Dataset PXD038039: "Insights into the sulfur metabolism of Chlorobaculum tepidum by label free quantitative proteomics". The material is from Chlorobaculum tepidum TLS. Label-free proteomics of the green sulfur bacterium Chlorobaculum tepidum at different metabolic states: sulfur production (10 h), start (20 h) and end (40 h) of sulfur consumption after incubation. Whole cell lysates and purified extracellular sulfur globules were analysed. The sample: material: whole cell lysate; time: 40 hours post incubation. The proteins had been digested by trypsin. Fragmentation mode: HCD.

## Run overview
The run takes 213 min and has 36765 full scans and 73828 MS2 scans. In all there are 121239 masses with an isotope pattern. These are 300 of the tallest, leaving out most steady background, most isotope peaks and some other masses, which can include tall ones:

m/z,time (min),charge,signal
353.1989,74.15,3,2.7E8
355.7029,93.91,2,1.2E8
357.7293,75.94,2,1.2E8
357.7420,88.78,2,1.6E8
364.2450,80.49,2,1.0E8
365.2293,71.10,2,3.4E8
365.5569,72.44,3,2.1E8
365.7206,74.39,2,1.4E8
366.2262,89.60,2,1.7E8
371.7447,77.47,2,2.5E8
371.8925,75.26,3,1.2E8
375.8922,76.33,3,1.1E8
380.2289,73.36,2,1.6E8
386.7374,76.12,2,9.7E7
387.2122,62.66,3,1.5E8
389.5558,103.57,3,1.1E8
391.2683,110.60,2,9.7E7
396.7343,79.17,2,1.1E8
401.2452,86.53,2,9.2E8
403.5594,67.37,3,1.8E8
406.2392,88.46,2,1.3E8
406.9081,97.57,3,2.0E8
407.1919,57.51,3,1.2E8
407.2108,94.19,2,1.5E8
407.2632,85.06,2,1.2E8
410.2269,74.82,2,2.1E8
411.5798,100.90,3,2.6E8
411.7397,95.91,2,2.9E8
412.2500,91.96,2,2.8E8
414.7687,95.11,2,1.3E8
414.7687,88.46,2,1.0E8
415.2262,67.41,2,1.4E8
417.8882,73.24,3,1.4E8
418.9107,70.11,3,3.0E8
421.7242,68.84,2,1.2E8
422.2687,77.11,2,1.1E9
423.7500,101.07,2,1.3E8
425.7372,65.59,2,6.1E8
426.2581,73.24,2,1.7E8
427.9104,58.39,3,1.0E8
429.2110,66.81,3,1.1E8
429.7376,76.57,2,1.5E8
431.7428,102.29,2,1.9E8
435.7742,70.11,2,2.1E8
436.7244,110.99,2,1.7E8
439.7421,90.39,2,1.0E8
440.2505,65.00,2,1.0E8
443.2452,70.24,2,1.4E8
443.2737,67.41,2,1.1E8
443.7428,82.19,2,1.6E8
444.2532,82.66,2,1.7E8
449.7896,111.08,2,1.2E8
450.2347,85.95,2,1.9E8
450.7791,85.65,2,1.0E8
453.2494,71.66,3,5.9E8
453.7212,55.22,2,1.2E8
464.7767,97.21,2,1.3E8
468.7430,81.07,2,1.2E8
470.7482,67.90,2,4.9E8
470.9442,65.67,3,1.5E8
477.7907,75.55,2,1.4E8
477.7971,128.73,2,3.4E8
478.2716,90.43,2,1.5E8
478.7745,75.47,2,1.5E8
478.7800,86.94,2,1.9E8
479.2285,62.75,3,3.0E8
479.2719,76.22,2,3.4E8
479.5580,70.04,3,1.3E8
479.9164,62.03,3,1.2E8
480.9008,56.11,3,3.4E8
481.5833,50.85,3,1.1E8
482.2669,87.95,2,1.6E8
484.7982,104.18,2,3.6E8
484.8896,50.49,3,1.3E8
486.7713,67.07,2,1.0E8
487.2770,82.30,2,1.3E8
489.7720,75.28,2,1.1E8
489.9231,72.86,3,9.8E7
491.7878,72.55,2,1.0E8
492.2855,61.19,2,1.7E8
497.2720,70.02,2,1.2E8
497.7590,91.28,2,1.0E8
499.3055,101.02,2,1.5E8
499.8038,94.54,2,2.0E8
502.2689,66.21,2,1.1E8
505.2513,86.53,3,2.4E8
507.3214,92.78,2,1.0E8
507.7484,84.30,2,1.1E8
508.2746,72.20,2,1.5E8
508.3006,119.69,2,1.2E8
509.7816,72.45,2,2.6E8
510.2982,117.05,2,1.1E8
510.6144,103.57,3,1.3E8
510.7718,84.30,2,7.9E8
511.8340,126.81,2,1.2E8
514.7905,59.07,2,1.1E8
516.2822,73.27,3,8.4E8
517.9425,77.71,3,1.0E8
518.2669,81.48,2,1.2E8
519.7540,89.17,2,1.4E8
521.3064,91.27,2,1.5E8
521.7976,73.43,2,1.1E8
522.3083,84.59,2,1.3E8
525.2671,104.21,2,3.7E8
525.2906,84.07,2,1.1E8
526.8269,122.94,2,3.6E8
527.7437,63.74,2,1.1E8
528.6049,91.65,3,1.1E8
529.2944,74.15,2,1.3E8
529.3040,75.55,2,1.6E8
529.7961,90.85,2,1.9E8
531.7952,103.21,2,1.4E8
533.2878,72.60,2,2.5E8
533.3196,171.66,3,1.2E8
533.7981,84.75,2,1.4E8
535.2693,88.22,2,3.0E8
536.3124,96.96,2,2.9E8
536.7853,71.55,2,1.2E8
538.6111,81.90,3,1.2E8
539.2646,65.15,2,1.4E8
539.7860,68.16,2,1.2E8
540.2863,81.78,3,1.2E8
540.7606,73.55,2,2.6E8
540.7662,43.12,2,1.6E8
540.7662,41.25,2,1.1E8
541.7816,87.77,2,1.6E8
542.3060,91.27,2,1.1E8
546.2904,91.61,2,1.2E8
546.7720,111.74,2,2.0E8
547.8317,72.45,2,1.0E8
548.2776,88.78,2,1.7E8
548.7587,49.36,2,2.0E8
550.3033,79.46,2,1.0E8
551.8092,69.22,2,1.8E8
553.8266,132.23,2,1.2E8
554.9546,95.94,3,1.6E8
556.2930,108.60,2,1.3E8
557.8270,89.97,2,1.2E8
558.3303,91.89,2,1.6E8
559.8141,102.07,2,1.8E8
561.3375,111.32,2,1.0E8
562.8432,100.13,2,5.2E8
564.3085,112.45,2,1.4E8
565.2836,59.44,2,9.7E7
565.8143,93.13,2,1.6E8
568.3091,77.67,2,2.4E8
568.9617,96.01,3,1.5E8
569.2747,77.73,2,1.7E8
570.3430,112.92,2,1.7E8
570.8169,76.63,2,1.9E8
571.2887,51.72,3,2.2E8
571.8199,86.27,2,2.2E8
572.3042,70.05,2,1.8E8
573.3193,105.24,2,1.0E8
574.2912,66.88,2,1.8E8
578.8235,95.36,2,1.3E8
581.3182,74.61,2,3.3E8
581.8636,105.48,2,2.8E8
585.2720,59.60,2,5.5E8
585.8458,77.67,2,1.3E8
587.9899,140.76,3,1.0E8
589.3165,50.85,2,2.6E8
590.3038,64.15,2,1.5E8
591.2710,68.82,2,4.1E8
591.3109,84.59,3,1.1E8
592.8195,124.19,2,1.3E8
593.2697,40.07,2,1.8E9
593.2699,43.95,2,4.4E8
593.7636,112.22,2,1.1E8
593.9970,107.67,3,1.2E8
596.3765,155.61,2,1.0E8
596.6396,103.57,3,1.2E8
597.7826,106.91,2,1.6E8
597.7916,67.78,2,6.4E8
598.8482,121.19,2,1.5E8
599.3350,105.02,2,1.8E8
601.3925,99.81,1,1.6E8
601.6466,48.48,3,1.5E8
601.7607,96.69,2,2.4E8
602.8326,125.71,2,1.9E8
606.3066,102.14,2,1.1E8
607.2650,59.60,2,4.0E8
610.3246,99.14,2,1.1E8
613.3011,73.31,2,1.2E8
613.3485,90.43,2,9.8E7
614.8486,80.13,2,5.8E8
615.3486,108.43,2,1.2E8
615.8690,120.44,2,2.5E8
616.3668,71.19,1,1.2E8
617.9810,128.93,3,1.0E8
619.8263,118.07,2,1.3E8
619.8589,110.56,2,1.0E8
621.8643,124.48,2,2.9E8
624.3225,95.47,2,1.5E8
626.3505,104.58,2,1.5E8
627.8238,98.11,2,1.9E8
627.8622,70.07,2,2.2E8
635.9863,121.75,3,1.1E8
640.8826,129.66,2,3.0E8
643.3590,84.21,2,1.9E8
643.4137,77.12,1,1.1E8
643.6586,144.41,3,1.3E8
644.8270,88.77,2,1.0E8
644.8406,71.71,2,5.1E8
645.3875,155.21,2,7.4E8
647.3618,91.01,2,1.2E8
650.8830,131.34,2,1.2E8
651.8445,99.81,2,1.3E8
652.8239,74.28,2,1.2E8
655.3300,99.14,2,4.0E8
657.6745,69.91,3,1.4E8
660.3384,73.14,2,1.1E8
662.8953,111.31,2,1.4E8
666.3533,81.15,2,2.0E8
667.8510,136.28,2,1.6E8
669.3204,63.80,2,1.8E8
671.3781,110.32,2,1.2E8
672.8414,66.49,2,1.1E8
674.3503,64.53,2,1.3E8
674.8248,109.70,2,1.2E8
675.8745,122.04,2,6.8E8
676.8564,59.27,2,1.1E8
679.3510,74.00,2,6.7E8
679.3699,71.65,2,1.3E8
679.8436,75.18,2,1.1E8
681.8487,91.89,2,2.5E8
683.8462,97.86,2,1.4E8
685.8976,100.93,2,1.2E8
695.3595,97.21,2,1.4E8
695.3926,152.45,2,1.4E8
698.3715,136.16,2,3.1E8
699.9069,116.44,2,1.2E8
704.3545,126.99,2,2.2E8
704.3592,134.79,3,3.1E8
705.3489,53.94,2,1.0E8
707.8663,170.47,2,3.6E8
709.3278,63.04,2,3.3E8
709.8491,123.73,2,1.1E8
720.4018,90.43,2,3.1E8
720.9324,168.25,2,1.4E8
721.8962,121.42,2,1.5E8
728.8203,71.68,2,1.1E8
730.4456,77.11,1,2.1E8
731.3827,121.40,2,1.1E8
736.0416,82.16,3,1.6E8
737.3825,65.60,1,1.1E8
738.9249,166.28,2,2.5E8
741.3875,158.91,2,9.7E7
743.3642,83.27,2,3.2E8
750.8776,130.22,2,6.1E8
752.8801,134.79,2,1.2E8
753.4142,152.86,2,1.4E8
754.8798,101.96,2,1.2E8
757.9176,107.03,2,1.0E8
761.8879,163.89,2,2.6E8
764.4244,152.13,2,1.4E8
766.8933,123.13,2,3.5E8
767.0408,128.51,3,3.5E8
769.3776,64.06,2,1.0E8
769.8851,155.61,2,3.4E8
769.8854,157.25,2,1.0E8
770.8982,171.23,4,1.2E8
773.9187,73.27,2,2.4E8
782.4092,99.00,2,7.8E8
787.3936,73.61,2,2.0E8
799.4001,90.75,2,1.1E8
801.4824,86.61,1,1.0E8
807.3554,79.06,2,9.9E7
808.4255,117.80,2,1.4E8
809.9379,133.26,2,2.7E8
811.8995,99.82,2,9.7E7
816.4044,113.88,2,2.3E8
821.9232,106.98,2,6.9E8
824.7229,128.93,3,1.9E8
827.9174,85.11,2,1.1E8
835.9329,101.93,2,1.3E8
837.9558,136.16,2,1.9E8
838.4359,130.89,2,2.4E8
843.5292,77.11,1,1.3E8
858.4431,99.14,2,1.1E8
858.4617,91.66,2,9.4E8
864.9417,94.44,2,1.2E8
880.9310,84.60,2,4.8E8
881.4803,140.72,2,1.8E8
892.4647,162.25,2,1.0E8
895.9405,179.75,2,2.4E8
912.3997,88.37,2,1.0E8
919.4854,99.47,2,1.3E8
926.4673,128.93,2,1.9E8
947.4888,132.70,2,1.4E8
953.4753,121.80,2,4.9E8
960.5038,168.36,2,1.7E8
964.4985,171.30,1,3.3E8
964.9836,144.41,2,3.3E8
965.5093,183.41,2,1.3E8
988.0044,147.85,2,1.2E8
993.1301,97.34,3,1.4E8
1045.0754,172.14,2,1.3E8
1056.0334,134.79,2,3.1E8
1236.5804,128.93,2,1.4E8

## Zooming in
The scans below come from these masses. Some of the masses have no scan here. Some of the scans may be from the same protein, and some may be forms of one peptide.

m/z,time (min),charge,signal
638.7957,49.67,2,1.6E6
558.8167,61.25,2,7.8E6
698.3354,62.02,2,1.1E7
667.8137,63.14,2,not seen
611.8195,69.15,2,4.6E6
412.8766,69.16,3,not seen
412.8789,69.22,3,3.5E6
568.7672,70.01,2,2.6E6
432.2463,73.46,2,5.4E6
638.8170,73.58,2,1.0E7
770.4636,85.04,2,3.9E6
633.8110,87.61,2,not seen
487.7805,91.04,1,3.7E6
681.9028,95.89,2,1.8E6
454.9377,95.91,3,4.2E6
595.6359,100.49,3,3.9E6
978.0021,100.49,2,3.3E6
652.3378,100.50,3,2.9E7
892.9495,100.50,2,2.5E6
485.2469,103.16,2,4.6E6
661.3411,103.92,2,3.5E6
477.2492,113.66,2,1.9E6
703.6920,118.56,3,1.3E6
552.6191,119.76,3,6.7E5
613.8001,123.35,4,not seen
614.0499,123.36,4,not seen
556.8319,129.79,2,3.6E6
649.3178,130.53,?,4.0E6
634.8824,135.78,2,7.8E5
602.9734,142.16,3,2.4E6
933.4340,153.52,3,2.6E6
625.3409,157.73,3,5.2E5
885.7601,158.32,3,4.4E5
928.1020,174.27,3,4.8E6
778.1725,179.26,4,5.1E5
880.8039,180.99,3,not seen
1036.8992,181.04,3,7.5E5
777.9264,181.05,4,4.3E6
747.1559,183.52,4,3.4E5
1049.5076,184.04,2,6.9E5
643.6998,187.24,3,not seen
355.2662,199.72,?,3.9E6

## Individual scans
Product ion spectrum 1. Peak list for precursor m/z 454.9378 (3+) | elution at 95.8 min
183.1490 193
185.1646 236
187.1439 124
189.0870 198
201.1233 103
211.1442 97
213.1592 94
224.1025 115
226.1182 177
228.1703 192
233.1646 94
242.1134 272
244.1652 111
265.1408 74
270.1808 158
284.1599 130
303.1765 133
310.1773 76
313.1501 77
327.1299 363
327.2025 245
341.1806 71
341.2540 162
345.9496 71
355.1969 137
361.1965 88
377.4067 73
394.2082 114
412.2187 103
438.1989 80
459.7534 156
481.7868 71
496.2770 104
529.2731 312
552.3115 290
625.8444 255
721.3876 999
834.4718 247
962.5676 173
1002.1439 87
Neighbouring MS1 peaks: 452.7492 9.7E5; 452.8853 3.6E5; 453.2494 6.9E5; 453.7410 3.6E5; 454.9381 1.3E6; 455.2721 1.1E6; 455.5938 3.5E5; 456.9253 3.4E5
Peak assignments: 189.0870 b2; 284.1599 b3-H2O; 310.1773 y2; 313.1501 int(PQS); 341.2540 int(IVK); 361.1965 y6^2; 412.2187 int(PQSV); 481.7868 y8^2; 496.2770 y4; 721.3876 y6; 834.4718 y7; 962.5676 y8
ID: STIVKIPQSVYK (0.99)
Source protein: Zeta-carotene desaturase (CT1414, Q8KCK1)

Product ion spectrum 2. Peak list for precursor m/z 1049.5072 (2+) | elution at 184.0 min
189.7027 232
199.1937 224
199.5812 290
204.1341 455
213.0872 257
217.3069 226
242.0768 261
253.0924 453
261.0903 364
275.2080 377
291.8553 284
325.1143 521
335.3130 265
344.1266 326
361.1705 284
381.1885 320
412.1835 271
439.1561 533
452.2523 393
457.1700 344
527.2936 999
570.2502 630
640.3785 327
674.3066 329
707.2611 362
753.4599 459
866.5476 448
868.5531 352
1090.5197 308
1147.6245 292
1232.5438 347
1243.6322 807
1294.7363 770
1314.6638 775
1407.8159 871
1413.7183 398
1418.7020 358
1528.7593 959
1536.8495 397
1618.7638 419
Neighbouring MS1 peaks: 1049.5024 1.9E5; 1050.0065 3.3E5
Peak assignments: no ion series assigned
ID: unassigned

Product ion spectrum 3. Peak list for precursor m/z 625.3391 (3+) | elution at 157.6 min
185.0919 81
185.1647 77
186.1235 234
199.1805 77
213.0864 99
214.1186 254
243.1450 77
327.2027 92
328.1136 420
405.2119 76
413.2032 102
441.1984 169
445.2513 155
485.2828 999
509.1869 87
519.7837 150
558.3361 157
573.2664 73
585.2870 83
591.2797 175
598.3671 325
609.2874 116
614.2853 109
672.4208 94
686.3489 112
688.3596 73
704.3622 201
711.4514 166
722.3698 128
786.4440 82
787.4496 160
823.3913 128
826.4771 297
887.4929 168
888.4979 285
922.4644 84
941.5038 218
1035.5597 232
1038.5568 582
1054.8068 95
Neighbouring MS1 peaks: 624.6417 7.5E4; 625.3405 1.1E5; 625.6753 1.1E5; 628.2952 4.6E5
Peak assignments: 185.0919 int(PD-CO); 186.1235 int(NV-CO); 213.0864 int(PD); 214.1186 int(NV); 243.1450 y4^2; 328.1136 int(PDD); 441.1984 int(IPDD); 485.2828 y4; 519.7837 y9^2; 591.2797 b6-H2O; 598.3671 y5; 609.2874 b6; 704.3622 b7-H2O; 711.4514 y6; 722.3698 b7; 826.4771 y7; 941.5038 y8; 1038.5568 y9
ID: LGTSSYIIPDDILPNVR isolated at M+1 (0.99)
Source protein: Xylose isomerase-like TIM barrel domain-containing protein (CT0944, Q8KDV0)

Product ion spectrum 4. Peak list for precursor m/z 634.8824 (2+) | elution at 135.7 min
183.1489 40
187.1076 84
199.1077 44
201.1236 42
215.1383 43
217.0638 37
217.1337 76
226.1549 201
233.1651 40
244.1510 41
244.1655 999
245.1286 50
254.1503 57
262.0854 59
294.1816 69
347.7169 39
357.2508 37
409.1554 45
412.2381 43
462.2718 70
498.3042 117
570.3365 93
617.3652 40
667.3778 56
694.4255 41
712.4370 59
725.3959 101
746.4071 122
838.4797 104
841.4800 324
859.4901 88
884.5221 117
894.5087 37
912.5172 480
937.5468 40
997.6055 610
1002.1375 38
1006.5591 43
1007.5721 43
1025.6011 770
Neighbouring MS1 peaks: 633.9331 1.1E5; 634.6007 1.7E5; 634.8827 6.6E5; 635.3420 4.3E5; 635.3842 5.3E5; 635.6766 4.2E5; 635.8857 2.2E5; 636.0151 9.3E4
Peak assignments: 215.1383 int(LT); 226.1549 y2-H2O; 244.1655 y2; 347.7169 b6-H2O^2; 357.2508 y3; 412.2381 b7-H2O^2; 498.3042 b4; 694.4255 b6-H2O; 712.4370 b6; 841.4800 b7; 884.5221 a8; 894.5087 b8-H2O; 912.5172 b8; 997.6055 a9; 1025.6011 b9
ID: RIIDLTEALPK (0.99)
Source protein: Xylose isomerase-like TIM barrel domain-containing protein (CT0944, Q8KDV0)

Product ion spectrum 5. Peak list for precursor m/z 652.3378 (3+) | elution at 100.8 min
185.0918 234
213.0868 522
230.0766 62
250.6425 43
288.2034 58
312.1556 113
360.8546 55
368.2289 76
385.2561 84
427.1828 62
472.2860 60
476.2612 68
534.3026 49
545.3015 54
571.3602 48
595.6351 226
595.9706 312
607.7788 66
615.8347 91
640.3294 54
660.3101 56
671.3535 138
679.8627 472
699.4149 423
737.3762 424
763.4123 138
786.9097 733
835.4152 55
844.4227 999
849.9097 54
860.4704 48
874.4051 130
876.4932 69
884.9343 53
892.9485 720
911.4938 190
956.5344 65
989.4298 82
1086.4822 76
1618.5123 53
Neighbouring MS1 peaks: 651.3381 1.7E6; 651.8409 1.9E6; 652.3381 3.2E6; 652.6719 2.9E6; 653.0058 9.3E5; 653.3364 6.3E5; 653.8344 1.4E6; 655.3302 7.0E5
Peak assignments: 185.0918 int(SP); 213.0868 int(PD); 288.2034 y2; 312.1556 int(VPD); 368.2289 y3-NH3; 385.2561 y3; 427.1828 int(PDVD); 472.2860 y4; 534.3026 y9^2; 571.3602 y5; 595.6351 y15^3; 595.9706 y15^3 13C; 615.8347 y10^2; 671.3535 y11-NH3^2; 679.8627 y11^2; 699.4149 y6; 737.3762 y12^2; 786.9097 y13^2; 835.4152 y14-H2O^2; 844.4227 y14^2; 892.9485 y15^2; 911.4938 y8
ID: AVPDVDQYRPDQVSPIR (0.99)
Source protein: Zeta-carotene desaturase (CT1414, Q8KCK1)

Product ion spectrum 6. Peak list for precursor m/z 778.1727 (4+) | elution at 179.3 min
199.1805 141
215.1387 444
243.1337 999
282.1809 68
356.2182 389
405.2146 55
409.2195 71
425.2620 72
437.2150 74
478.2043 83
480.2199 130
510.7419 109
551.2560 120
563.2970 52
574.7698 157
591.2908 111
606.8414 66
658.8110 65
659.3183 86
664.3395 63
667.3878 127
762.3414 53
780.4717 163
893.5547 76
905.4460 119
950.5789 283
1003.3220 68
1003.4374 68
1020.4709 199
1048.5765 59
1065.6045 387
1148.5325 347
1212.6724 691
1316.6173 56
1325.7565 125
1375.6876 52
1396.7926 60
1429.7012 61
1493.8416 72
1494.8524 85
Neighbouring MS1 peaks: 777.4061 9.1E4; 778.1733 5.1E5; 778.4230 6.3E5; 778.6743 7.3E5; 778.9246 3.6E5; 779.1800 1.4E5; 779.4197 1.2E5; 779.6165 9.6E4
Peak assignments: 215.1387 a2; 243.1337 b2; 282.1809 int(PAI); 356.2182 b3; 425.2620 y3; 478.2043 int(PDAGH); 591.2908 int(PDAGHL); 606.8414 y10^2; 667.3878 y5; 780.4717 y6; 893.5547 y7; 950.5789 y8; 1048.5765 y9-NH3; 1065.6045 y9; 1212.6724 y10; 1325.7565 y11; 1396.7926 y12; 1493.8416 y13; 1494.8524 y13 13C
ID: LELIPDAGHLSNLDQPAIFN[+0.9840]GILLEHLR (0.90)
Source protein: 3-oxoadipate enol-lactonase, putative (CT1908, Q8KB81)

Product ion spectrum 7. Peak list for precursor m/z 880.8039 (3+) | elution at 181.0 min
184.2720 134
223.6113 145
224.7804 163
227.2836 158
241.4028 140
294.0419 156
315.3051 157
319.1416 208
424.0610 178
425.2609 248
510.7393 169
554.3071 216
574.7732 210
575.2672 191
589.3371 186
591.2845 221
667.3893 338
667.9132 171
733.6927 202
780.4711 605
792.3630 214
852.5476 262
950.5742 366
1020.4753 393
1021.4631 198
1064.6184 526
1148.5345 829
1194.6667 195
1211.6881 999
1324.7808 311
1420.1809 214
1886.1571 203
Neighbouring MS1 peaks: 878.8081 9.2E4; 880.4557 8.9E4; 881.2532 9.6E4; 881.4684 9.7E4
Relative to scan 6, the neutral mass is about 469.27 Da lighter. The peaks in common include that scan's y3, y5, y6 and y8.
Peak assignments: 319.1416 int(FNG); 425.2609 y3; 510.7393 b10^2; 554.3071 y4; 574.7732 b11^2; 591.2845 b6; 667.3893 y5; 780.4711 y6; 792.3630 b8; 950.5742 y8; 1020.4753 b10; 1064.6184 y9; 1148.5345 b11; 1194.6667 y10-NH3; 1211.6881 y10; 1324.7808 y11
ID: PDAGHLSNLDQPAIFNGILLEHLR (0.99)
Source protein: 3-oxoadipate enol-lactonase, putative (CT1908, Q8KB81)

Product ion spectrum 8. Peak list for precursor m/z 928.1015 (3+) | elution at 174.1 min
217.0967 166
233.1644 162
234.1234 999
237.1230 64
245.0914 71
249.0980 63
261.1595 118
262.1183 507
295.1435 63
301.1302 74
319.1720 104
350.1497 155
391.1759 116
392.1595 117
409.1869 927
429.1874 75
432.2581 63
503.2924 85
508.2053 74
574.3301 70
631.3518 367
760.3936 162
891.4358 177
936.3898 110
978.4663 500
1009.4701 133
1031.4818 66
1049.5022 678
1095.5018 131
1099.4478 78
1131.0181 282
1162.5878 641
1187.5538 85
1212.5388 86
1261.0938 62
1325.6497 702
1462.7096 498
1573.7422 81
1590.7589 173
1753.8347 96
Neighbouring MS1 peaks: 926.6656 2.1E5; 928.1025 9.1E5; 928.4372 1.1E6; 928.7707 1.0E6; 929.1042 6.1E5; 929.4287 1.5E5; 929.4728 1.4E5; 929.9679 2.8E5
Peak assignments: 233.1644 int(FL-CO); 234.1234 a2; 245.0914 b2-NH3; 261.1595 int(FL); 262.1183 b2; 295.1435 int(FF); 301.1302 int(HY); 319.1720 y3; 391.1759 b3-H2O; 392.1595 b3-NH3; 409.1869 b3; 429.1874 int(YQH); 432.2581 y4; 503.2924 y5; 574.3301 y6; 631.3518 y7; 760.3936 y8; 891.4358 y9; 978.4663 y10; 1009.4701 y18^2; 1049.5022 y11; 1095.5018 y20^2; 1131.0181 y21^2; 1162.5878 y12; 1187.5538 y22^2; 1261.0938 y23^2; 1325.6497 y13; 1462.7096 y14; 1573.7422 y15-NH3; 1590.7589 y15; 1753.8347 y16
ID: NFFLAGDYTYQHYLASMEGAALSGR (0.99)
Source protein: Zeta-carotene desaturase (CT1414, Q8KCK1)

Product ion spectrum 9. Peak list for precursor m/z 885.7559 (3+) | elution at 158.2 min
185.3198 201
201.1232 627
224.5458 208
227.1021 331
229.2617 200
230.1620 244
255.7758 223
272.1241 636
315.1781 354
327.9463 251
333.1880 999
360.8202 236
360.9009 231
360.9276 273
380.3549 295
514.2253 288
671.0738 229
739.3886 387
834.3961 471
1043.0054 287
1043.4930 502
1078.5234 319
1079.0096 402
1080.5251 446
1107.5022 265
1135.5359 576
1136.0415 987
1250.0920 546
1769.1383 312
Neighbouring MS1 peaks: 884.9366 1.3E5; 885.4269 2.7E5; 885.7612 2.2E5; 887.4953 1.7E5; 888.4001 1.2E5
Peak assignments: 201.1232 int(SL); 272.1241 b3; 315.1781 y3-H2O; 333.1880 y3; 834.3961 y8; 1043.4930 y18^2; 1079.0096 y19^2; 1080.5251 y10; 1136.0415 y20^2; 1250.0920 y22^2
ID: GVDINAFSDEERQ[+0.9840]IFVESLGDSAR (0.30); alternatively GVDIN[+0.9840]AFSDEERQIFVESLGDSAR (0.10)
These differ only in where the modification sits.
Source protein: Xylose isomerase-like TIM barrel domain-containing protein (CT0944, Q8KDV0), if the peptide is right

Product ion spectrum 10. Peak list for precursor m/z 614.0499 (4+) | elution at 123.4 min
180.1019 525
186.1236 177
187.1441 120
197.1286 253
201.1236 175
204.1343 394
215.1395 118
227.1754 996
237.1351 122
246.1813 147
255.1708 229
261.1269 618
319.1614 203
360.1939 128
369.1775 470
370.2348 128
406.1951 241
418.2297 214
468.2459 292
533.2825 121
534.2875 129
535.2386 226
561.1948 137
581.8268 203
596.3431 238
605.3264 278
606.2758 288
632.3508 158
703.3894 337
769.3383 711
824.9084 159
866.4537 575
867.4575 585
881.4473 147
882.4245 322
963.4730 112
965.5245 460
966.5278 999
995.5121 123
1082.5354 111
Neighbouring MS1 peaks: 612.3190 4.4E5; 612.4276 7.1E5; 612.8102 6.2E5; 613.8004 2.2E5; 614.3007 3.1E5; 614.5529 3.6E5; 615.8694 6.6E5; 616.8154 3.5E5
Peak assignments: 186.1236 y2-H2O; 204.1343 y2; 319.1614 y3; 406.1951 y4; 535.2386 y5; 606.2758 y6; 769.3383 y7; 824.9084 y14^2; 881.4473 y15^2; 882.4245 y8; 995.5121 y9; 1082.5354 y10
ID: IGAGDNYLWKDHSLIYAESDGK isolated at M+1 (0.98)
Source protein: Zeta-carotene desaturase (CT1414, Q8KCK1)

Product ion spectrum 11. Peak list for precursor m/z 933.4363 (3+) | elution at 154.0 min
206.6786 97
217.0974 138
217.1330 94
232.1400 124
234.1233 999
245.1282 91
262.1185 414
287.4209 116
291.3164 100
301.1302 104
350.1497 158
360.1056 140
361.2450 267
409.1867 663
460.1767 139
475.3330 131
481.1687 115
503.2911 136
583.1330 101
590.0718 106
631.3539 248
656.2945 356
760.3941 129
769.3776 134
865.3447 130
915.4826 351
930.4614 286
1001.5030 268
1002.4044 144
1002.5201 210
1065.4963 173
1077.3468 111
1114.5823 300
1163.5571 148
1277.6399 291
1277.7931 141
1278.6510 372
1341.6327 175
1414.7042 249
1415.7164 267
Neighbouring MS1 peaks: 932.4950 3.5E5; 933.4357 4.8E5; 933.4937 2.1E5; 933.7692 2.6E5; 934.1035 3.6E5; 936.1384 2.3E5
Against scan 8, the neutral mass is about 16.00 Da heavier. Recurring here: scan 8's b2, b3, y5, y7 and y8. Moved by the same mass: that scan's y11 to 1065.4963.
Peak assignments: 232.1400 y2; 234.1233 a2; 262.1185 b2; 409.1867 b3; 503.2911 y5; 631.3539 y7; 760.3941 y8; 930.4614 y10-CH4SO; 1001.5030 y11-CH4SO; 1065.4963 y11; 1114.5823 y12-CH4SO; 1277.6399 y13-CH4SO; 1278.6510 y13-CH4SO 13C; 1414.7042 y14-CH4SO; 1415.7164 y14-CH4SO 13C
ID: NFFLAGDYTYQHYLASM[+15.9949]EGAALSGR (0.90)
Source protein: Zeta-carotene desaturase (CT1414, Q8KCK1)

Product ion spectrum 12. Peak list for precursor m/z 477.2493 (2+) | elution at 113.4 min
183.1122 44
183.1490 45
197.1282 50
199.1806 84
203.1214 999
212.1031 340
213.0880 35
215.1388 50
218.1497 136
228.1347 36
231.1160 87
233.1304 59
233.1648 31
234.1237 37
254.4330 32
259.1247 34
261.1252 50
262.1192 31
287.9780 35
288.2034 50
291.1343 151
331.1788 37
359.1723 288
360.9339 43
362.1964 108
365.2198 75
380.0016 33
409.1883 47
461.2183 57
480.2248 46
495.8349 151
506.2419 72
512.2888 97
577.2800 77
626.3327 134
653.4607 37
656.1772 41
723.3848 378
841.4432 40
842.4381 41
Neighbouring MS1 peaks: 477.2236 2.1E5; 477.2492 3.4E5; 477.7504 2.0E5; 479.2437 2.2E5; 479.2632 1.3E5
Peak assignments: 197.1282 int(VP); 203.1214 a2; 212.1031 int(PN); 218.1497 y2; 231.1160 b2; 234.1237 int(NF-CO); 262.1192 int(NF); 359.1723 int(PNF); 362.1964 y6^2; 365.2198 y3; 409.1883 int(NFF); 480.2248 int(NFFA); 506.2419 int(PNFF); 512.2888 y4; 577.2800 int(PNFFA); 626.3327 y5; 723.3848 y6
ID: MVPNFFAK (0.99)
Source protein: 3-oxoadipate enol-lactonase, putative (CT1908, Q8KB81)

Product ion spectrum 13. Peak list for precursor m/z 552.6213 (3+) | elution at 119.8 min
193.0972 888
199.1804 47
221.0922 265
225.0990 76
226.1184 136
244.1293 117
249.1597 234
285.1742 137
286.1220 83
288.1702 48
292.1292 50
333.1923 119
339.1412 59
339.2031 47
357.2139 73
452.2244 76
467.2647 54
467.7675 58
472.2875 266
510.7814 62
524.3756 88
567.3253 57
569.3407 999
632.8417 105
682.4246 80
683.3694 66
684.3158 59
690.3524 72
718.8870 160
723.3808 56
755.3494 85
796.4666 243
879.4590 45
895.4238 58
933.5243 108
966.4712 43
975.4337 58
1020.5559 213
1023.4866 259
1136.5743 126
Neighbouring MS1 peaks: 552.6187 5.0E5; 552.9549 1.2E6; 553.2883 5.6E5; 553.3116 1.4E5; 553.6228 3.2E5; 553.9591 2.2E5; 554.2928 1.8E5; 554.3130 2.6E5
Peak assignments: 249.1597 a2; 333.1923 y2; 632.8417 y11^2; 690.3524 y12^2; 723.3808 y5; 895.4238 y7; 966.4712 y8; 1023.4866 y9; 1136.5743 y10
ID: YLDKIGAGDNYLWK (0.99)
Source protein: Zeta-carotene desaturase (CT1414, Q8KCK1)

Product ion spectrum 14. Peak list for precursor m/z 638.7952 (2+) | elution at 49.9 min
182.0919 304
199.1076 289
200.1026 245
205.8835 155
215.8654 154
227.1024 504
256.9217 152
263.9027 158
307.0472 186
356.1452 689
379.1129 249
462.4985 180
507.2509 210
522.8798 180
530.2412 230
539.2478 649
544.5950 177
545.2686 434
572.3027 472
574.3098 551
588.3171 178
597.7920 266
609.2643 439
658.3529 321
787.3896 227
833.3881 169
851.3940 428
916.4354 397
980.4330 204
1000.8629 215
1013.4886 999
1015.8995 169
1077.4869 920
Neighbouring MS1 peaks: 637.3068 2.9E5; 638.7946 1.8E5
Peak assignments: 182.0919 b2-H2O; 200.1026 b2; 356.1452 int(PEE); 507.2509 y9-CH4SO^2; 530.2412 y9-H2O^2; 539.2478 y9^2; 545.2686 y5-CH4SO; 609.2643 y5; 658.3529 y6-CH4SO; 787.3896 y7-CH4SO; 833.3881 y7-H2O; 851.3940 y7; 916.4354 y8-CH4SO; 980.4330 y8; 1013.4886 y9-CH4SO; 1077.4869 y9
ID: QAPEEISEAM[+15.9949]R (0.90)
Source protein: 3-oxoadipate enol-lactonase, putative (CT1908, Q8KB81)

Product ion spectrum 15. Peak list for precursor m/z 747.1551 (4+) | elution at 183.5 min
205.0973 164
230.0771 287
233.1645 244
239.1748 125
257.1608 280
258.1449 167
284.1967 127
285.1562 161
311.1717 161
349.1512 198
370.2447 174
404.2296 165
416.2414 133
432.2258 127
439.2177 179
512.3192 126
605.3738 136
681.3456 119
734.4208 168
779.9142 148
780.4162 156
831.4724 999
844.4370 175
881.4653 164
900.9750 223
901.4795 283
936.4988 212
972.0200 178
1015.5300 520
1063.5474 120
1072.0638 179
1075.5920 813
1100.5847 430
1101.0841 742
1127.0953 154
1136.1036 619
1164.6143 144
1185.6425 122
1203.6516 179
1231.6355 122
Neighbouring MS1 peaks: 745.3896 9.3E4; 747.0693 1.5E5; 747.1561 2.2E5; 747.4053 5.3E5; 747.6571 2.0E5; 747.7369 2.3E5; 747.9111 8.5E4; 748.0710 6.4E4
Peak assignments: 205.0973 int(FG); 258.1449 y2-H2O; 284.1967 b3; 285.1562 int(GAGV); 432.2258 y7-H2O^2; 439.2177 y3; 681.3456 y5; 779.9142 y13^2; 780.4162 y6; 844.4370 y14^2; 881.4653 y7; 900.9750 y15^2; 901.4795 y26^3; 936.4988 y16^2; 972.0200 y17^2; 1015.5300 y18^2; 1063.5474 y19-NH3^2; 1072.0638 y19^2; 1100.5847 y20^2; 1101.0841 y20^2 13C; 1127.0953 y21-H2O^2; 1136.1036 y21^2; 1185.6425 b14; 1231.6355 y10
ID: VAIFGAGVAGLSAAIELVDRGHTVELYEK (0.99)
Source protein: Zeta-carotene desaturase (CT1414, Q8KCK1)
Probably co-isolated: DGGFYLAALKQPFPELFLGR/3 at m/z 747.07, with 230.0771 b3; 605.3738 y5; 734.4208 y6; 831.4724 y7; 1075.5920 y9; 1203.6516 y10

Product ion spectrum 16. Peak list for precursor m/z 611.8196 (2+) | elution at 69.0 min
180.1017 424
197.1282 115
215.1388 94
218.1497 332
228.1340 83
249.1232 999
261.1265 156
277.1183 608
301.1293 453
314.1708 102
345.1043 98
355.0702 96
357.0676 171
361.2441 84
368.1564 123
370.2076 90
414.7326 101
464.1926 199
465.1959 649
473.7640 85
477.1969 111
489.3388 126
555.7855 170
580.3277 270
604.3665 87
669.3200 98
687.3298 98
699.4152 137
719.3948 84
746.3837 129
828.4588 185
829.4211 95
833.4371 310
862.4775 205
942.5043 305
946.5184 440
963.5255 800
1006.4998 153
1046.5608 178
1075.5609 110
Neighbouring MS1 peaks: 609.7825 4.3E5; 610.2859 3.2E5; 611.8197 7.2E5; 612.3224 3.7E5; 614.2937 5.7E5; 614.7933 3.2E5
Peak assignments: 249.1232 a2; 277.1183 b2; 345.1043 int(NDD); 361.2441 y3; 473.7640 y8^2; 489.3388 y4; 604.3665 y5; 719.3948 y6; 833.4371 y7; 946.5184 y8; 1075.5609 y9
ID: FELNDDKTIK (0.99)
Source protein: Zeta-carotene desaturase (CT1414, Q8KCK1)

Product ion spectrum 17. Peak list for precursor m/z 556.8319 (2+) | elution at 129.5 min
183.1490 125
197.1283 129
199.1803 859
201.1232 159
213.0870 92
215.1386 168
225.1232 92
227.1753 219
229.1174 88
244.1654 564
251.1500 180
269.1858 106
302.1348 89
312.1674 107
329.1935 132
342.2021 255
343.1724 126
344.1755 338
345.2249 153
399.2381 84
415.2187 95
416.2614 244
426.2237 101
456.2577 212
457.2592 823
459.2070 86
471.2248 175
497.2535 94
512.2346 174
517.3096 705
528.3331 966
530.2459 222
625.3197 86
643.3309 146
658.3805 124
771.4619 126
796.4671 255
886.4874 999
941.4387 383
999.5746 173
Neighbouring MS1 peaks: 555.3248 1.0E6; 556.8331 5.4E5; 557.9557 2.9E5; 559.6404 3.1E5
Peak assignments: 199.1803 a2; 227.1753 b2; 244.1654 y2; 302.1348 int(TEA); 342.2021 b3; 415.2187 int(LTEA); 459.2070 int(DLTE); 658.3805 y6; 771.4619 y7; 886.4874 y8; 999.5746 y9
ID: IIDLTEALPK (0.99)
Source protein: Xylose isomerase-like TIM barrel domain-containing protein (CT0944, Q8KDV0)
Probably co-isolated: LM[+15.9949]VHISEDPLTAVAR/3 at m/z 556.63, with 345.2249 y3; 416.2614 y4; 497.2535 b4; 517.3096 y5; 941.4387 b8

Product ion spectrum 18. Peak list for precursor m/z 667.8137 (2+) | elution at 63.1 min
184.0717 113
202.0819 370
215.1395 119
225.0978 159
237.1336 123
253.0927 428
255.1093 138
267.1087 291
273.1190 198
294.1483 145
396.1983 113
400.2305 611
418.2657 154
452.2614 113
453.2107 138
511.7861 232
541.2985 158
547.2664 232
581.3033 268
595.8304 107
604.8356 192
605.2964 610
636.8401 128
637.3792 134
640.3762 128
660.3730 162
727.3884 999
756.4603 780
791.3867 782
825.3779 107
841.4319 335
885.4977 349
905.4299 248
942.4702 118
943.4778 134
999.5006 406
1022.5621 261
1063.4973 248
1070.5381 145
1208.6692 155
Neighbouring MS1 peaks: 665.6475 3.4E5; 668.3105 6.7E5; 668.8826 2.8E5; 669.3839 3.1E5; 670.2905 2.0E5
Peak assignments: 225.0978 a2; 253.0927 b2; 453.2107 b4
ID: DHSLIYAESDGK (0.60)
Source protein: Zeta-carotene desaturase (CT1414, Q8KCK1), if the peptide is right
Probably co-isolated: NSAGTNPFM[+15.9949]PQR/2 at m/z 668.31, with 202.0819 b2; 273.1190 b3; 400.2305 y3; 547.2664 y4; 791.3867 y6; 905.4299 y7; 1063.4973 y9

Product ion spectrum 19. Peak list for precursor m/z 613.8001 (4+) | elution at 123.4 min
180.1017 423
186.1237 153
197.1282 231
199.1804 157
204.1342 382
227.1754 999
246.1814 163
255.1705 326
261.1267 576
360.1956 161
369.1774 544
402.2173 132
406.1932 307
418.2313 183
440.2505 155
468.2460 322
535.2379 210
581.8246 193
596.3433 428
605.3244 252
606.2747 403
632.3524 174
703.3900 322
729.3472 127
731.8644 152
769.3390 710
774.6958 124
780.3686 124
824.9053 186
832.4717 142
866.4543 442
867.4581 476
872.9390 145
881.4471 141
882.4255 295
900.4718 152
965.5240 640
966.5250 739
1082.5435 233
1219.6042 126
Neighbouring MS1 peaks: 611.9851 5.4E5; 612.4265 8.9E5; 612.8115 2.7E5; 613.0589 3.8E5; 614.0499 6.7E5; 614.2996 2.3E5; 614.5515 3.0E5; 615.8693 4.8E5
Peak assignments: 186.1237 y2-H2O; 204.1342 y2; 406.1932 y4; 535.2379 y5; 606.2747 y6; 729.3472 b13^2; 731.8644 y13^2; 769.3390 y7; 780.3686 y21^3; 824.9053 y14^2; 872.9390 y15-NH3^2; 881.4471 y15^2; 882.4255 y8; 1082.5435 y10; 1219.6042 y11
ID: IGAGDNYLWKDHSLIYAESDGK (0.99)
Source protein: Zeta-carotene desaturase (CT1414, Q8KCK1)
Probably co-isolated: IM[+15.9949]VYAVNPFR/2 at m/z 613.32, with 261.1267 b2; 360.1956 b3; 632.3524 y5; 703.3900 y6; 866.4543 y7; 965.5240 y8

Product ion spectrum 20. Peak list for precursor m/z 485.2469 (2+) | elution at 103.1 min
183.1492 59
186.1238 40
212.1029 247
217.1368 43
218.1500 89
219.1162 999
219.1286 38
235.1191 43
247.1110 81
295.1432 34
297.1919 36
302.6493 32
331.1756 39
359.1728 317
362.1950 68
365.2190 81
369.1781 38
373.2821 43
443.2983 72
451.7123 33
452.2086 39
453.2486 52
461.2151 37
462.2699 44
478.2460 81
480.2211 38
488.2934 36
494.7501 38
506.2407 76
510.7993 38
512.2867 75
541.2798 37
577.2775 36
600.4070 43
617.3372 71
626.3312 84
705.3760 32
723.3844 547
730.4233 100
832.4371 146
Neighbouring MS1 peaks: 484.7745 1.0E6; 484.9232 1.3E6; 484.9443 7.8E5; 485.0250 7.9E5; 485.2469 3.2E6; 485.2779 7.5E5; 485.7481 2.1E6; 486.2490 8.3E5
Compared with scan 12, this peptide measures about 16.00 Da heavier. The peaks in common include that scan's y2, y3, y4, y5, y6 and y6^2. Moved by the same mass: that scan's b2 to 247.1110.
Peak assignments: 212.1029 int(PN); 218.1500 y2; 219.1162 a2; 247.1110 b2; 295.1432 int(FF); 359.1728 int(PNF); 362.1950 y6^2; 365.2190 y3; 453.2486 prec-CH4SO^2; 480.2211 int(NFFA); 506.2407 int(PNFF); 512.2867 y4; 541.2798 b5-CH4SO; 577.2775 int(PNFFA); 626.3312 y5; 723.3844 y6
ID: M[+15.9949]VPNFFAK (0.99)
Source protein: 3-oxoadipate enol-lactonase, putative (CT1908, Q8KB81)

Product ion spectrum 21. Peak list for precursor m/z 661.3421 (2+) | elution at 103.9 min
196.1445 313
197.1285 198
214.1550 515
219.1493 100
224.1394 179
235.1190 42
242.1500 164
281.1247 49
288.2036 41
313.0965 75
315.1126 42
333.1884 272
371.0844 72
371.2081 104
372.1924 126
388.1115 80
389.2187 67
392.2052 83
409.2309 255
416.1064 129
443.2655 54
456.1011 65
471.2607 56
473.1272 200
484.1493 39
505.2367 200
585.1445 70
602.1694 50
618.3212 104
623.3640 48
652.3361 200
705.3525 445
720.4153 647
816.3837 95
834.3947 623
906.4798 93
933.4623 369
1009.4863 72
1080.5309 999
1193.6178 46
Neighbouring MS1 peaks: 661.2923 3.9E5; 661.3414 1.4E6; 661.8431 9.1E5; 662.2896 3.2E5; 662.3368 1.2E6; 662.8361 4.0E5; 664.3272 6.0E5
Peak assignments: 214.1550 a2; 224.1394 b2-H2O; 242.1500 b2; 333.1884 y3; 371.2081 b3-H2O; 372.1924 b3-NH3; 389.2187 b3; 471.2607 b4-NH3; 505.2367 y5; 618.3212 y6; 652.3361 prec-H2O^2; 705.3525 y7; 816.3837 y8-H2O; 834.3947 y8; 933.4623 y9; 1080.5309 y10; 1193.6178 y11
ID: QIFVESLGDSAR (0.99)
Source protein: Xylose isomerase-like TIM barrel domain-containing protein (CT0944, Q8KDV0)

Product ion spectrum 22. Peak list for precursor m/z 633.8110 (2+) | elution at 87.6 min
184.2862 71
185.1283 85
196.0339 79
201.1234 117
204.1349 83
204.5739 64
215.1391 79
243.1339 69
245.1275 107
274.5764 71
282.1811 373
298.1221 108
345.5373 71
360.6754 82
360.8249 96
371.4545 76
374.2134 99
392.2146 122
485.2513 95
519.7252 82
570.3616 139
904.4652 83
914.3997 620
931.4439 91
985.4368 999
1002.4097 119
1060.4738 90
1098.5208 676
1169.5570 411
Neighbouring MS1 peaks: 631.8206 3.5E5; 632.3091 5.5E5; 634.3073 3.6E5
Peak assignments: 185.1283 int(AL); 282.1811 b3; 485.2513 y3; 914.3997 y7; 985.4368 y8; 1098.5208 y9; 1169.5570 y10
ID: PALAGNEEYFR (0.99)
Source protein: Zeta-carotene desaturase (CT1414, Q8KCK1)

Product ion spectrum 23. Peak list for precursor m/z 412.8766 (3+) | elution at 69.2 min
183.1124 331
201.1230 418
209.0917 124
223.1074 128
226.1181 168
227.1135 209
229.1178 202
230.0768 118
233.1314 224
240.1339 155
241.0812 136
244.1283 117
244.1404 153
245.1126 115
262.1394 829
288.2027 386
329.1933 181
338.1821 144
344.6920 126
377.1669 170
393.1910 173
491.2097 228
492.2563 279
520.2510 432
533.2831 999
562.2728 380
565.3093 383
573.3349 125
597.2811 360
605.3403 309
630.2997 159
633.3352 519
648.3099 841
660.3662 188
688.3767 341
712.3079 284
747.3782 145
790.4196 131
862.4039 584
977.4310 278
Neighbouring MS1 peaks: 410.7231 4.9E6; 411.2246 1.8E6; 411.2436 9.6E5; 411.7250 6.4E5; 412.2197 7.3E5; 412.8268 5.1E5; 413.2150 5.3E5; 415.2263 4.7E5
Peak assignments: 183.1124 b2-H2O; 201.1230 b2; 244.1283 y2-H2O; 245.1126 y2-NH3; 262.1394 y2; 377.1669 y3; 491.2097 y4; 520.2510 int(SRFE); 562.2728 y9^2; 605.3403 a5; 633.3352 b5
ID: LSRFELNDDK (0.90)
Source protein: Zeta-carotene desaturase (CT1414, Q8KCK1)

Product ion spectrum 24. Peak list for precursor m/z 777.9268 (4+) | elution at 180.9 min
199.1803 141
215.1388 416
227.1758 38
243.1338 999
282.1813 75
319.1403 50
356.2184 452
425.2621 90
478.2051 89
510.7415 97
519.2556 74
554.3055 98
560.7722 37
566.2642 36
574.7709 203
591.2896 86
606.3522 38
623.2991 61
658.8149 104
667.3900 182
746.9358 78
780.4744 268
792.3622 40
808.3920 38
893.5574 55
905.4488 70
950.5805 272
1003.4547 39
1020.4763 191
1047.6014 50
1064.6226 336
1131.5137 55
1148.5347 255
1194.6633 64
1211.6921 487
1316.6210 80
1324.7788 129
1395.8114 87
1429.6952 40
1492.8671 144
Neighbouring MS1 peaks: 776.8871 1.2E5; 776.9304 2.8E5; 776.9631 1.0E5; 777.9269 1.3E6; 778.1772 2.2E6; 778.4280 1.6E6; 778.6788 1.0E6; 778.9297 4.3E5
Compared with scan 6, the neutral mass is about 0.98 Da lighter. Recurring here: that scan's b2, b3, y3, y5, y6, y7 and y8. Moved by the same mass, divided by the ion's charge: scan 6's y9 to 1064.6226, y10 to 1211.6921, y10^2 to 606.3522, y11 to 1324.7788, y12 to 1395.8114.
Peak assignments: 199.1803 int(LI-CO); 215.1388 a2; 227.1758 int(LI); 243.1338 b2; 282.1813 int(PAI); 319.1403 int(FNG); 356.2184 b3; 425.2621 y3; 478.2051 int(PDAGH); 554.3055 y4; 591.2896 int(PDAGHL); 606.3522 y10^2; 667.3900 y5; 746.9358 y13^2; 780.4744 y6; 893.5574 y7; 950.5805 y8; 1047.6014 y9-NH3; 1064.6226 y9; 1194.6633 y10-NH3; 1211.6921 y10; 1324.7788 y11; 1395.8114 y12; 1492.8671 y13
ID: LELIPDAGHLSNLDQPAIFNGILLEHLR (0.90)
Source protein: 3-oxoadipate enol-lactonase, putative (CT1908, Q8KB81)

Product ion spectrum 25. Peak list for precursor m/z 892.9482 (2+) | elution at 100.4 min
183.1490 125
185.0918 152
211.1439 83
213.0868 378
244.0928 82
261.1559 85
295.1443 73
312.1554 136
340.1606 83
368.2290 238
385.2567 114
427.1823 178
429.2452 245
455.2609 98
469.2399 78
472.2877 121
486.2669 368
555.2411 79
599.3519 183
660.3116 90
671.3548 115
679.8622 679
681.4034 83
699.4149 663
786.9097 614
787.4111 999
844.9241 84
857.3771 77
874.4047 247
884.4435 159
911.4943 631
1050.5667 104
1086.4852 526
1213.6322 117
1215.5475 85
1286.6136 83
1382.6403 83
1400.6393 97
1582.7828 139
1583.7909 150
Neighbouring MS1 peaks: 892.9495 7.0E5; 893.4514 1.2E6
Compared with scan 5, this peptide measures about 170.11 Da lighter. The two peak together, so the shorter may have broken off the longer in the ion source. Shared peaks include scan 5's y3, y4, y6, y8, y11^2 and y13^2.
Peak assignments: 183.1490 int(PI-CO); 185.0918 a2; 211.1439 int(PI); 213.0868 b2; 244.0928 int(DQ); 312.1554 b3; 368.2290 y3-NH3; 385.2567 y3; 427.1823 b4; 455.2609 y4-NH3; 472.2877 y4; 555.2411 b5; 671.3548 y11-NH3^2; 679.8622 y11^2; 681.4034 y6-H2O; 699.4149 y6; 786.9097 y13^2; 787.4111 y13^2 13C; 857.3771 b7-NH3; 874.4047 b7; 884.4435 prec-NH3^2; 911.4943 y8; 1050.5667 y9-NH3; 1086.4852 b9; 1213.6322 y10-NH3; 1382.6403 b12-H2O; 1400.6393 b12
ID: PDVDQYRPDQVSPIR (0.99)
Source protein: Zeta-carotene desaturase (CT1414, Q8KCK1)

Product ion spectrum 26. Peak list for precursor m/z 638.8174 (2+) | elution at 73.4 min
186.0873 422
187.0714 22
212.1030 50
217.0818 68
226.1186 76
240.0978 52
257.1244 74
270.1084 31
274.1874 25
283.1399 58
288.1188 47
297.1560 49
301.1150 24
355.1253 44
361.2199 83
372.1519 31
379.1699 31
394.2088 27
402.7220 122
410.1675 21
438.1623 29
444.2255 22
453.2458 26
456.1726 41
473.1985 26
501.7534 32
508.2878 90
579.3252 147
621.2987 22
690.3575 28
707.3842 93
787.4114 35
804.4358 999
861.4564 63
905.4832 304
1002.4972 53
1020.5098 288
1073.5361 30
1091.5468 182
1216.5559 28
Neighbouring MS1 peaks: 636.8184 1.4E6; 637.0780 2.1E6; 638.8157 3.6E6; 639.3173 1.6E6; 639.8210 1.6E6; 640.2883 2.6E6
Peak assignments: 186.0873 b2; 187.0714 int(AD); 217.0818 int(DT); 226.1186 int(PQ); 240.0978 b3-NH3; 257.1244 b3; 270.1084 int(ADT-H2O); 274.1874 y2; 288.1188 int(ADT); 297.1560 int(PQA); 301.1150 int(NAD); 355.1253 b4-NH3; 361.2199 y3; 372.1519 b4; 394.2088 y7-NH3^2; 402.7220 y7^2; 444.2255 int(PQAF); 453.2458 y8^2; 456.1726 b5-NH3; 473.1985 b5; 501.7534 y9-H2O^2; 508.2878 y4; 579.3252 y5; 690.3575 y6-NH3; 707.3842 y6; 787.4114 y7-NH3; 804.4358 y7; 905.4832 y8; 1002.4972 y9-H2O; 1020.5098 y9; 1073.5361 y10-H2O; 1091.5468 y10
ID: ANADTPQAFSVR (0.99)
Source protein: 3-oxoadipate enol-lactonase, putative (CT1908, Q8KB81)

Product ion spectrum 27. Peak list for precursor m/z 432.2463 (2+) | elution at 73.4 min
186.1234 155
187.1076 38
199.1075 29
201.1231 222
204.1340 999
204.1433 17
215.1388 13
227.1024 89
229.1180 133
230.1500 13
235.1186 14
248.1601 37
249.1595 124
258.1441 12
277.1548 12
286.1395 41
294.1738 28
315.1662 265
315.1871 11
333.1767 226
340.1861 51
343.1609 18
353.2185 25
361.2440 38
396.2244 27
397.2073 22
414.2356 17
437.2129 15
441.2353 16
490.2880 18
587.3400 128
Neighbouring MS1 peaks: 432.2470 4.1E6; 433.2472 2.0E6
Peak assignments: 230.1500 y2-H2O; 248.1601 y2; 249.1595 a2; 277.1548 b2; 294.1738 y5^2; 361.2440 y3; 490.2880 y4; 587.3400 y5
ID: LYPELTK (0.90)
Source protein: 3-oxoadipate enol-lactonase, putative (CT1908, Q8KB81)

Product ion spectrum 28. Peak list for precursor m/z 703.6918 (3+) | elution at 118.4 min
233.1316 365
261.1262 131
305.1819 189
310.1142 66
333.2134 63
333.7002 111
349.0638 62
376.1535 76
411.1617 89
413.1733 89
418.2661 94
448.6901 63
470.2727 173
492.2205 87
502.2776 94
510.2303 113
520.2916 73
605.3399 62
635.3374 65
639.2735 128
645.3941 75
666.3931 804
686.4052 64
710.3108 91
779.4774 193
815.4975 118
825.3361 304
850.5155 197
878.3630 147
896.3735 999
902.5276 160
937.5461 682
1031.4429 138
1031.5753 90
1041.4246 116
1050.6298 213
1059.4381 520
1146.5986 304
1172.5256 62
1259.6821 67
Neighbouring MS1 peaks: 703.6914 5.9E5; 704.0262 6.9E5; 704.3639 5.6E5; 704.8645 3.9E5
Peak assignments: 310.1142 b3; 333.2134 y3; 333.7002 y6^2; 411.1617 b4; 413.1733 b8^2; 448.6901 b9^2; 470.2727 y4; 492.2205 b5-H2O; 510.2303 b5; 520.2916 int(PVHSV); 639.2735 b6; 666.3931 y6; 710.3108 b7; 779.4774 y7; 825.3361 b8; 850.5155 y8; 878.3630 b9-H2O; 896.3735 b9; 937.5461 y9; 1031.4429 a10; 1041.4246 b10-H2O; 1050.6298 y10; 1059.4381 b10; 1172.5256 b11
ID: DGHTVEADAYISALPVHSVK (0.99)
Source protein: Zeta-carotene desaturase (CT1414, Q8KCK1)
Probably co-isolated: M[+15.9949]LDESGLNLISAK/2 at m/z 703.86, with 261.1262 b2; 305.1819 y3; 376.1535 b3; 418.2661 y4; 645.3941 y6; 815.4975 y8; 902.5276 y9; 1031.5753 y10; 1146.5986 y11; 1259.6821 y12

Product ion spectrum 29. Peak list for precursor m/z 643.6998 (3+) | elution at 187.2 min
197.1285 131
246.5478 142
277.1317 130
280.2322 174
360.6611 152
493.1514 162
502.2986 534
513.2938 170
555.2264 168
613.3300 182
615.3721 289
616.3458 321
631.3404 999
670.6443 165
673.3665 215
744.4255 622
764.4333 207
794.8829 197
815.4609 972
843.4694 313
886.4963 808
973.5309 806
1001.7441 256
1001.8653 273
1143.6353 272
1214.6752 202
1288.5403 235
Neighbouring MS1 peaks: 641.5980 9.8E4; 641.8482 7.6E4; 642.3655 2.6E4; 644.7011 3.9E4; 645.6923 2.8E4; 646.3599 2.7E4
Peak assignments: 502.2986 y4; 613.3300 y5-H2O; 616.3458 b7; 631.3404 y5; 744.4255 y6; 815.4609 y7; 843.4694 b10; 886.4963 y8; 973.5309 y9; 1143.6353 y11; 1214.6752 y12
ID: VAIFGAGVAGLSAAIELVDR (0.99)
Source protein: Zeta-carotene desaturase (CT1414, Q8KCK1)

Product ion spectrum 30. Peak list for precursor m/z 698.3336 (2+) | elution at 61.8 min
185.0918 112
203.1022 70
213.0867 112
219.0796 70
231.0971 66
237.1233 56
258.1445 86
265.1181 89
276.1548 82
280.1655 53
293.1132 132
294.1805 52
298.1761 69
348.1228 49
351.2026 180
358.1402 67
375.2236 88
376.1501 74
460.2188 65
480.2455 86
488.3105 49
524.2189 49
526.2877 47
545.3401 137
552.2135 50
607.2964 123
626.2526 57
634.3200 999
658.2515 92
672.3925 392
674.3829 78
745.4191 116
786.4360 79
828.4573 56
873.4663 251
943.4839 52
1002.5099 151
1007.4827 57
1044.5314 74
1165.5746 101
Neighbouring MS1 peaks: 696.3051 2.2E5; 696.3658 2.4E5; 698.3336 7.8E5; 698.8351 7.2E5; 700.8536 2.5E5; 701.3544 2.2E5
Peak assignments: 203.1022 a2; 213.0867 b2-H2O; 231.0971 b2; 258.1445 y2-H2O; 276.1548 y2; 280.1655 int(PSL-H2O); 298.1761 int(PSL); 375.2236 y3; 376.1501 b3-H2O; 488.3105 y4; 526.2877 int(PSLVE); 672.3925 y6; 786.4360 y7; 873.4663 y8; 1002.5099 y9; 1165.5746 y10
ID: ETYESNPSLVEK (0.99)
Source protein: 3-oxoadipate enol-lactonase, putative (CT1908, Q8KB81)
Probably co-isolated: ASETDM[+15.9949]AEGVITR/2 at m/z 698.32, with 545.3401 y5; 674.3829 y6; 745.4191 y7; 1007.4827 y9

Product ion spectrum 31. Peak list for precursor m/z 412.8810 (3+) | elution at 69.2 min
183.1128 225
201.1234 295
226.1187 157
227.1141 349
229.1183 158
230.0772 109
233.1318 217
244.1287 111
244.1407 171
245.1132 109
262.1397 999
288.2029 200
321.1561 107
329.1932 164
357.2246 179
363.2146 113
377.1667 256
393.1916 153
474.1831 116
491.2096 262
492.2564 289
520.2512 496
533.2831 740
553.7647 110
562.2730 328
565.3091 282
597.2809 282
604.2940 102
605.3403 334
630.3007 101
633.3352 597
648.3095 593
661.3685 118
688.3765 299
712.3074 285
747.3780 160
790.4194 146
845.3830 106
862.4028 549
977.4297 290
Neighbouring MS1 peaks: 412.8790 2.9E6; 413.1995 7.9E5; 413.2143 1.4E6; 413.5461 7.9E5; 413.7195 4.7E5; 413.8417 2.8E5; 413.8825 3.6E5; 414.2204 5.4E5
The same precursor as scan 23 and at about the same time. Shared peaks include scan 23's b2, b5, y2, y3, y4 and y9^2.
Peak assignments: 183.1128 b2-H2O; 201.1234 b2; 230.0772 int(ND); 244.1287 y2-H2O; 244.1407 int(SR); 245.1132 y2-NH3; 262.1397 y2; 357.2246 b3; 377.1667 y3; 474.1831 y4-NH3; 491.2096 y4; 520.2512 int(SRFE); 553.7647 y9-NH3^2; 562.2730 y9^2; 604.2940 y5; 605.3403 a5; 633.3352 b5
ID: LSRFELNDDK (0.90)
Source protein: Zeta-carotene desaturase (CT1414, Q8KCK1)

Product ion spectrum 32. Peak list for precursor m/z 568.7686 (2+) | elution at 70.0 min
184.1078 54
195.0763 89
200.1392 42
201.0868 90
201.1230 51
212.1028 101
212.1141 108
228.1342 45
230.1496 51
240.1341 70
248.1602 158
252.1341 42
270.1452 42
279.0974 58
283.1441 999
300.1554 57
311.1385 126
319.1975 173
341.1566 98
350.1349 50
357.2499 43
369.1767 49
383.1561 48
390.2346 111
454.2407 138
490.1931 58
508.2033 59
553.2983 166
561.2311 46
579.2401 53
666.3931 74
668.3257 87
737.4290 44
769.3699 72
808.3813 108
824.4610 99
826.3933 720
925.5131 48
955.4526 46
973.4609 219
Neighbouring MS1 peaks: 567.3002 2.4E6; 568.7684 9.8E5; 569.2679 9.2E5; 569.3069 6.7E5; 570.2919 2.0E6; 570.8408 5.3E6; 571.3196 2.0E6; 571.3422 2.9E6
Peak assignments: 230.1496 y2-H2O; 248.1602 y2; 279.0974 int(DY); 283.1441 a2; 311.1385 b2; 319.1975 y3; 350.1349 int(DYA); 390.2346 y4; 553.2983 y5; 668.3257 y6; 769.3699 y7; 808.3813 y8-H2O; 826.3933 y8; 955.4526 y9-H2O; 973.4609 y9
ID: YFGTDYAATK (0.99)
Source protein: Zeta-carotene desaturase (CT1414, Q8KCK1)

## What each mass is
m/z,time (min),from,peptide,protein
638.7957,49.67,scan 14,QAPEEISEAM[+15.9949]R,"3-oxoadipate enol-lactonase, putative (Q8KB81)"
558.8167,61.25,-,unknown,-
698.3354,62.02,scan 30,ETYESNPSLVEK,"3-oxoadipate enol-lactonase, putative (Q8KB81)"
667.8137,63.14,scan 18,DHSLIYAESDGK (uncertain),"Zeta-carotene desaturase (Q8KCK1), if the peptide is right"
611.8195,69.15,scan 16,FELNDDKTIK,Zeta-carotene desaturase (Q8KCK1)
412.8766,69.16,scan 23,LSRFELNDDK,Zeta-carotene desaturase (Q8KCK1)
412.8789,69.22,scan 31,LSRFELNDDK,Zeta-carotene desaturase (Q8KCK1)
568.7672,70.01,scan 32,YFGTDYAATK,Zeta-carotene desaturase (Q8KCK1)
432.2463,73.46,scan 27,LYPELTK,"3-oxoadipate enol-lactonase, putative (Q8KB81)"
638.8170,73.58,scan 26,ANADTPQAFSVR,"3-oxoadipate enol-lactonase, putative (Q8KB81)"
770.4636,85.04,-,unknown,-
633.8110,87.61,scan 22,PALAGNEEYFR,Zeta-carotene desaturase (Q8KCK1)
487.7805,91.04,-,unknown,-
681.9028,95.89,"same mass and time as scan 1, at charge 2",STIVKIPQSVYK,Zeta-carotene desaturase (Q8KCK1)
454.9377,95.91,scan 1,STIVKIPQSVYK,Zeta-carotene desaturase (Q8KCK1)
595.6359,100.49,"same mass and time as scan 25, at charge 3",PDVDQYRPDQVSPIR,Zeta-carotene desaturase (Q8KCK1)
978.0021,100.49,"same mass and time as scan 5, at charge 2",AVPDVDQYRPDQVSPIR,Zeta-carotene desaturase (Q8KCK1)
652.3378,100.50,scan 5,AVPDVDQYRPDQVSPIR,Zeta-carotene desaturase (Q8KCK1)
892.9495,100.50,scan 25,PDVDQYRPDQVSPIR,Zeta-carotene desaturase (Q8KCK1)
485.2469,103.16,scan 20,M[+15.9949]VPNFFAK,"3-oxoadipate enol-lactonase, putative (Q8KB81)"
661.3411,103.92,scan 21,QIFVESLGDSAR,Xylose isomerase-like TIM barrel domain-containing protein (Q8KDV0)
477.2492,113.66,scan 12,MVPNFFAK,"3-oxoadipate enol-lactonase, putative (Q8KB81)"
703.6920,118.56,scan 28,DGHTVEADAYISALPVHSVK,Zeta-carotene desaturase (Q8KCK1)
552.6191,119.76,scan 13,YLDKIGAGDNYLWK,Zeta-carotene desaturase (Q8KCK1)
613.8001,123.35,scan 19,IGAGDNYLWKDHSLIYAESDGK,Zeta-carotene desaturase (Q8KCK1)
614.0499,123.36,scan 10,IGAGDNYLWKDHSLIYAESDGK isolated at M+1,Zeta-carotene desaturase (Q8KCK1)
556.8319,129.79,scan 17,IIDLTEALPK,Xylose isomerase-like TIM barrel domain-containing protein (Q8KDV0)
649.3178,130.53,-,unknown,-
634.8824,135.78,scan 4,RIIDLTEALPK,Xylose isomerase-like TIM barrel domain-containing protein (Q8KDV0)
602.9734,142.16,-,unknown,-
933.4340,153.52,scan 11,NFFLAGDYTYQHYLASM[+15.9949]EGAALSGR,Zeta-carotene desaturase (Q8KCK1)
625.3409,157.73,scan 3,LGTSSYIIPDDILPNVR isolated at M+1,Xylose isomerase-like TIM barrel domain-containing protein (Q8KDV0)
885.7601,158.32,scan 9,GVDINAFSDEERQ[+0.9840]IFVESLGDSAR (only a guess),"Xylose isomerase-like TIM barrel domain-containing protein (Q8KDV0), if the peptide is right"
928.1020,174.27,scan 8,NFFLAGDYTYQHYLASMEGAALSGR,Zeta-carotene desaturase (Q8KCK1)
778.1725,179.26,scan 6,LELIPDAGHLSNLDQPAIFN[+0.9840]GILLEHLR,"3-oxoadipate enol-lactonase, putative (Q8KB81)"
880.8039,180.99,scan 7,PDAGHLSNLDQPAIFNGILLEHLR,"3-oxoadipate enol-lactonase, putative (Q8KB81)"
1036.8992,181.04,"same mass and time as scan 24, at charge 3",LELIPDAGHLSNLDQPAIFNGILLEHLR,"3-oxoadipate enol-lactonase, putative (Q8KB81)"
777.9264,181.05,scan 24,LELIPDAGHLSNLDQPAIFNGILLEHLR,"3-oxoadipate enol-lactonase, putative (Q8KB81)"
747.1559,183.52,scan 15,VAIFGAGVAGLSAAIELVDRGHTVELYEK,Zeta-carotene desaturase (Q8KCK1)
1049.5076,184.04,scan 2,unknown,-
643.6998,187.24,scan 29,VAIFGAGVAGLSAAIELVDR,Zeta-carotene desaturase (Q8KCK1)
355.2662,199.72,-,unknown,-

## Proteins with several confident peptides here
- Scans 1, 5, 8, 10, 11, 13, 15, 16, 19, 22, 23, 25, 28, 29, 31 and 32: 13 peptides of Zeta-carotene desaturase (CT1414, Q8KCK1). These scans cover residues 3-31, 67-92, 131-141, 192-201, 234-246, 252-271 and 388-441 of its 453 residues. Scan 18 may belong here too.
- Scans 3, 4, 17 and 21: 4 peptides of Xylose isomerase-like TIM barrel domain-containing protein (CT0944, Q8KDV0). These scans cover residues 8-24, 93-103 and 127-138 of its 263 residues. Scan 9 may belong here too.
- Scans 6, 7, 12, 14, 20, 24, 26, 27 and 30: 7 peptides of 3-oxoadipate enol-lactonase, putative (CT1908, Q8KB81). These scans cover residues 98-104, 113-124, 143-162, 170-180 and 227-254 of its 256 residues.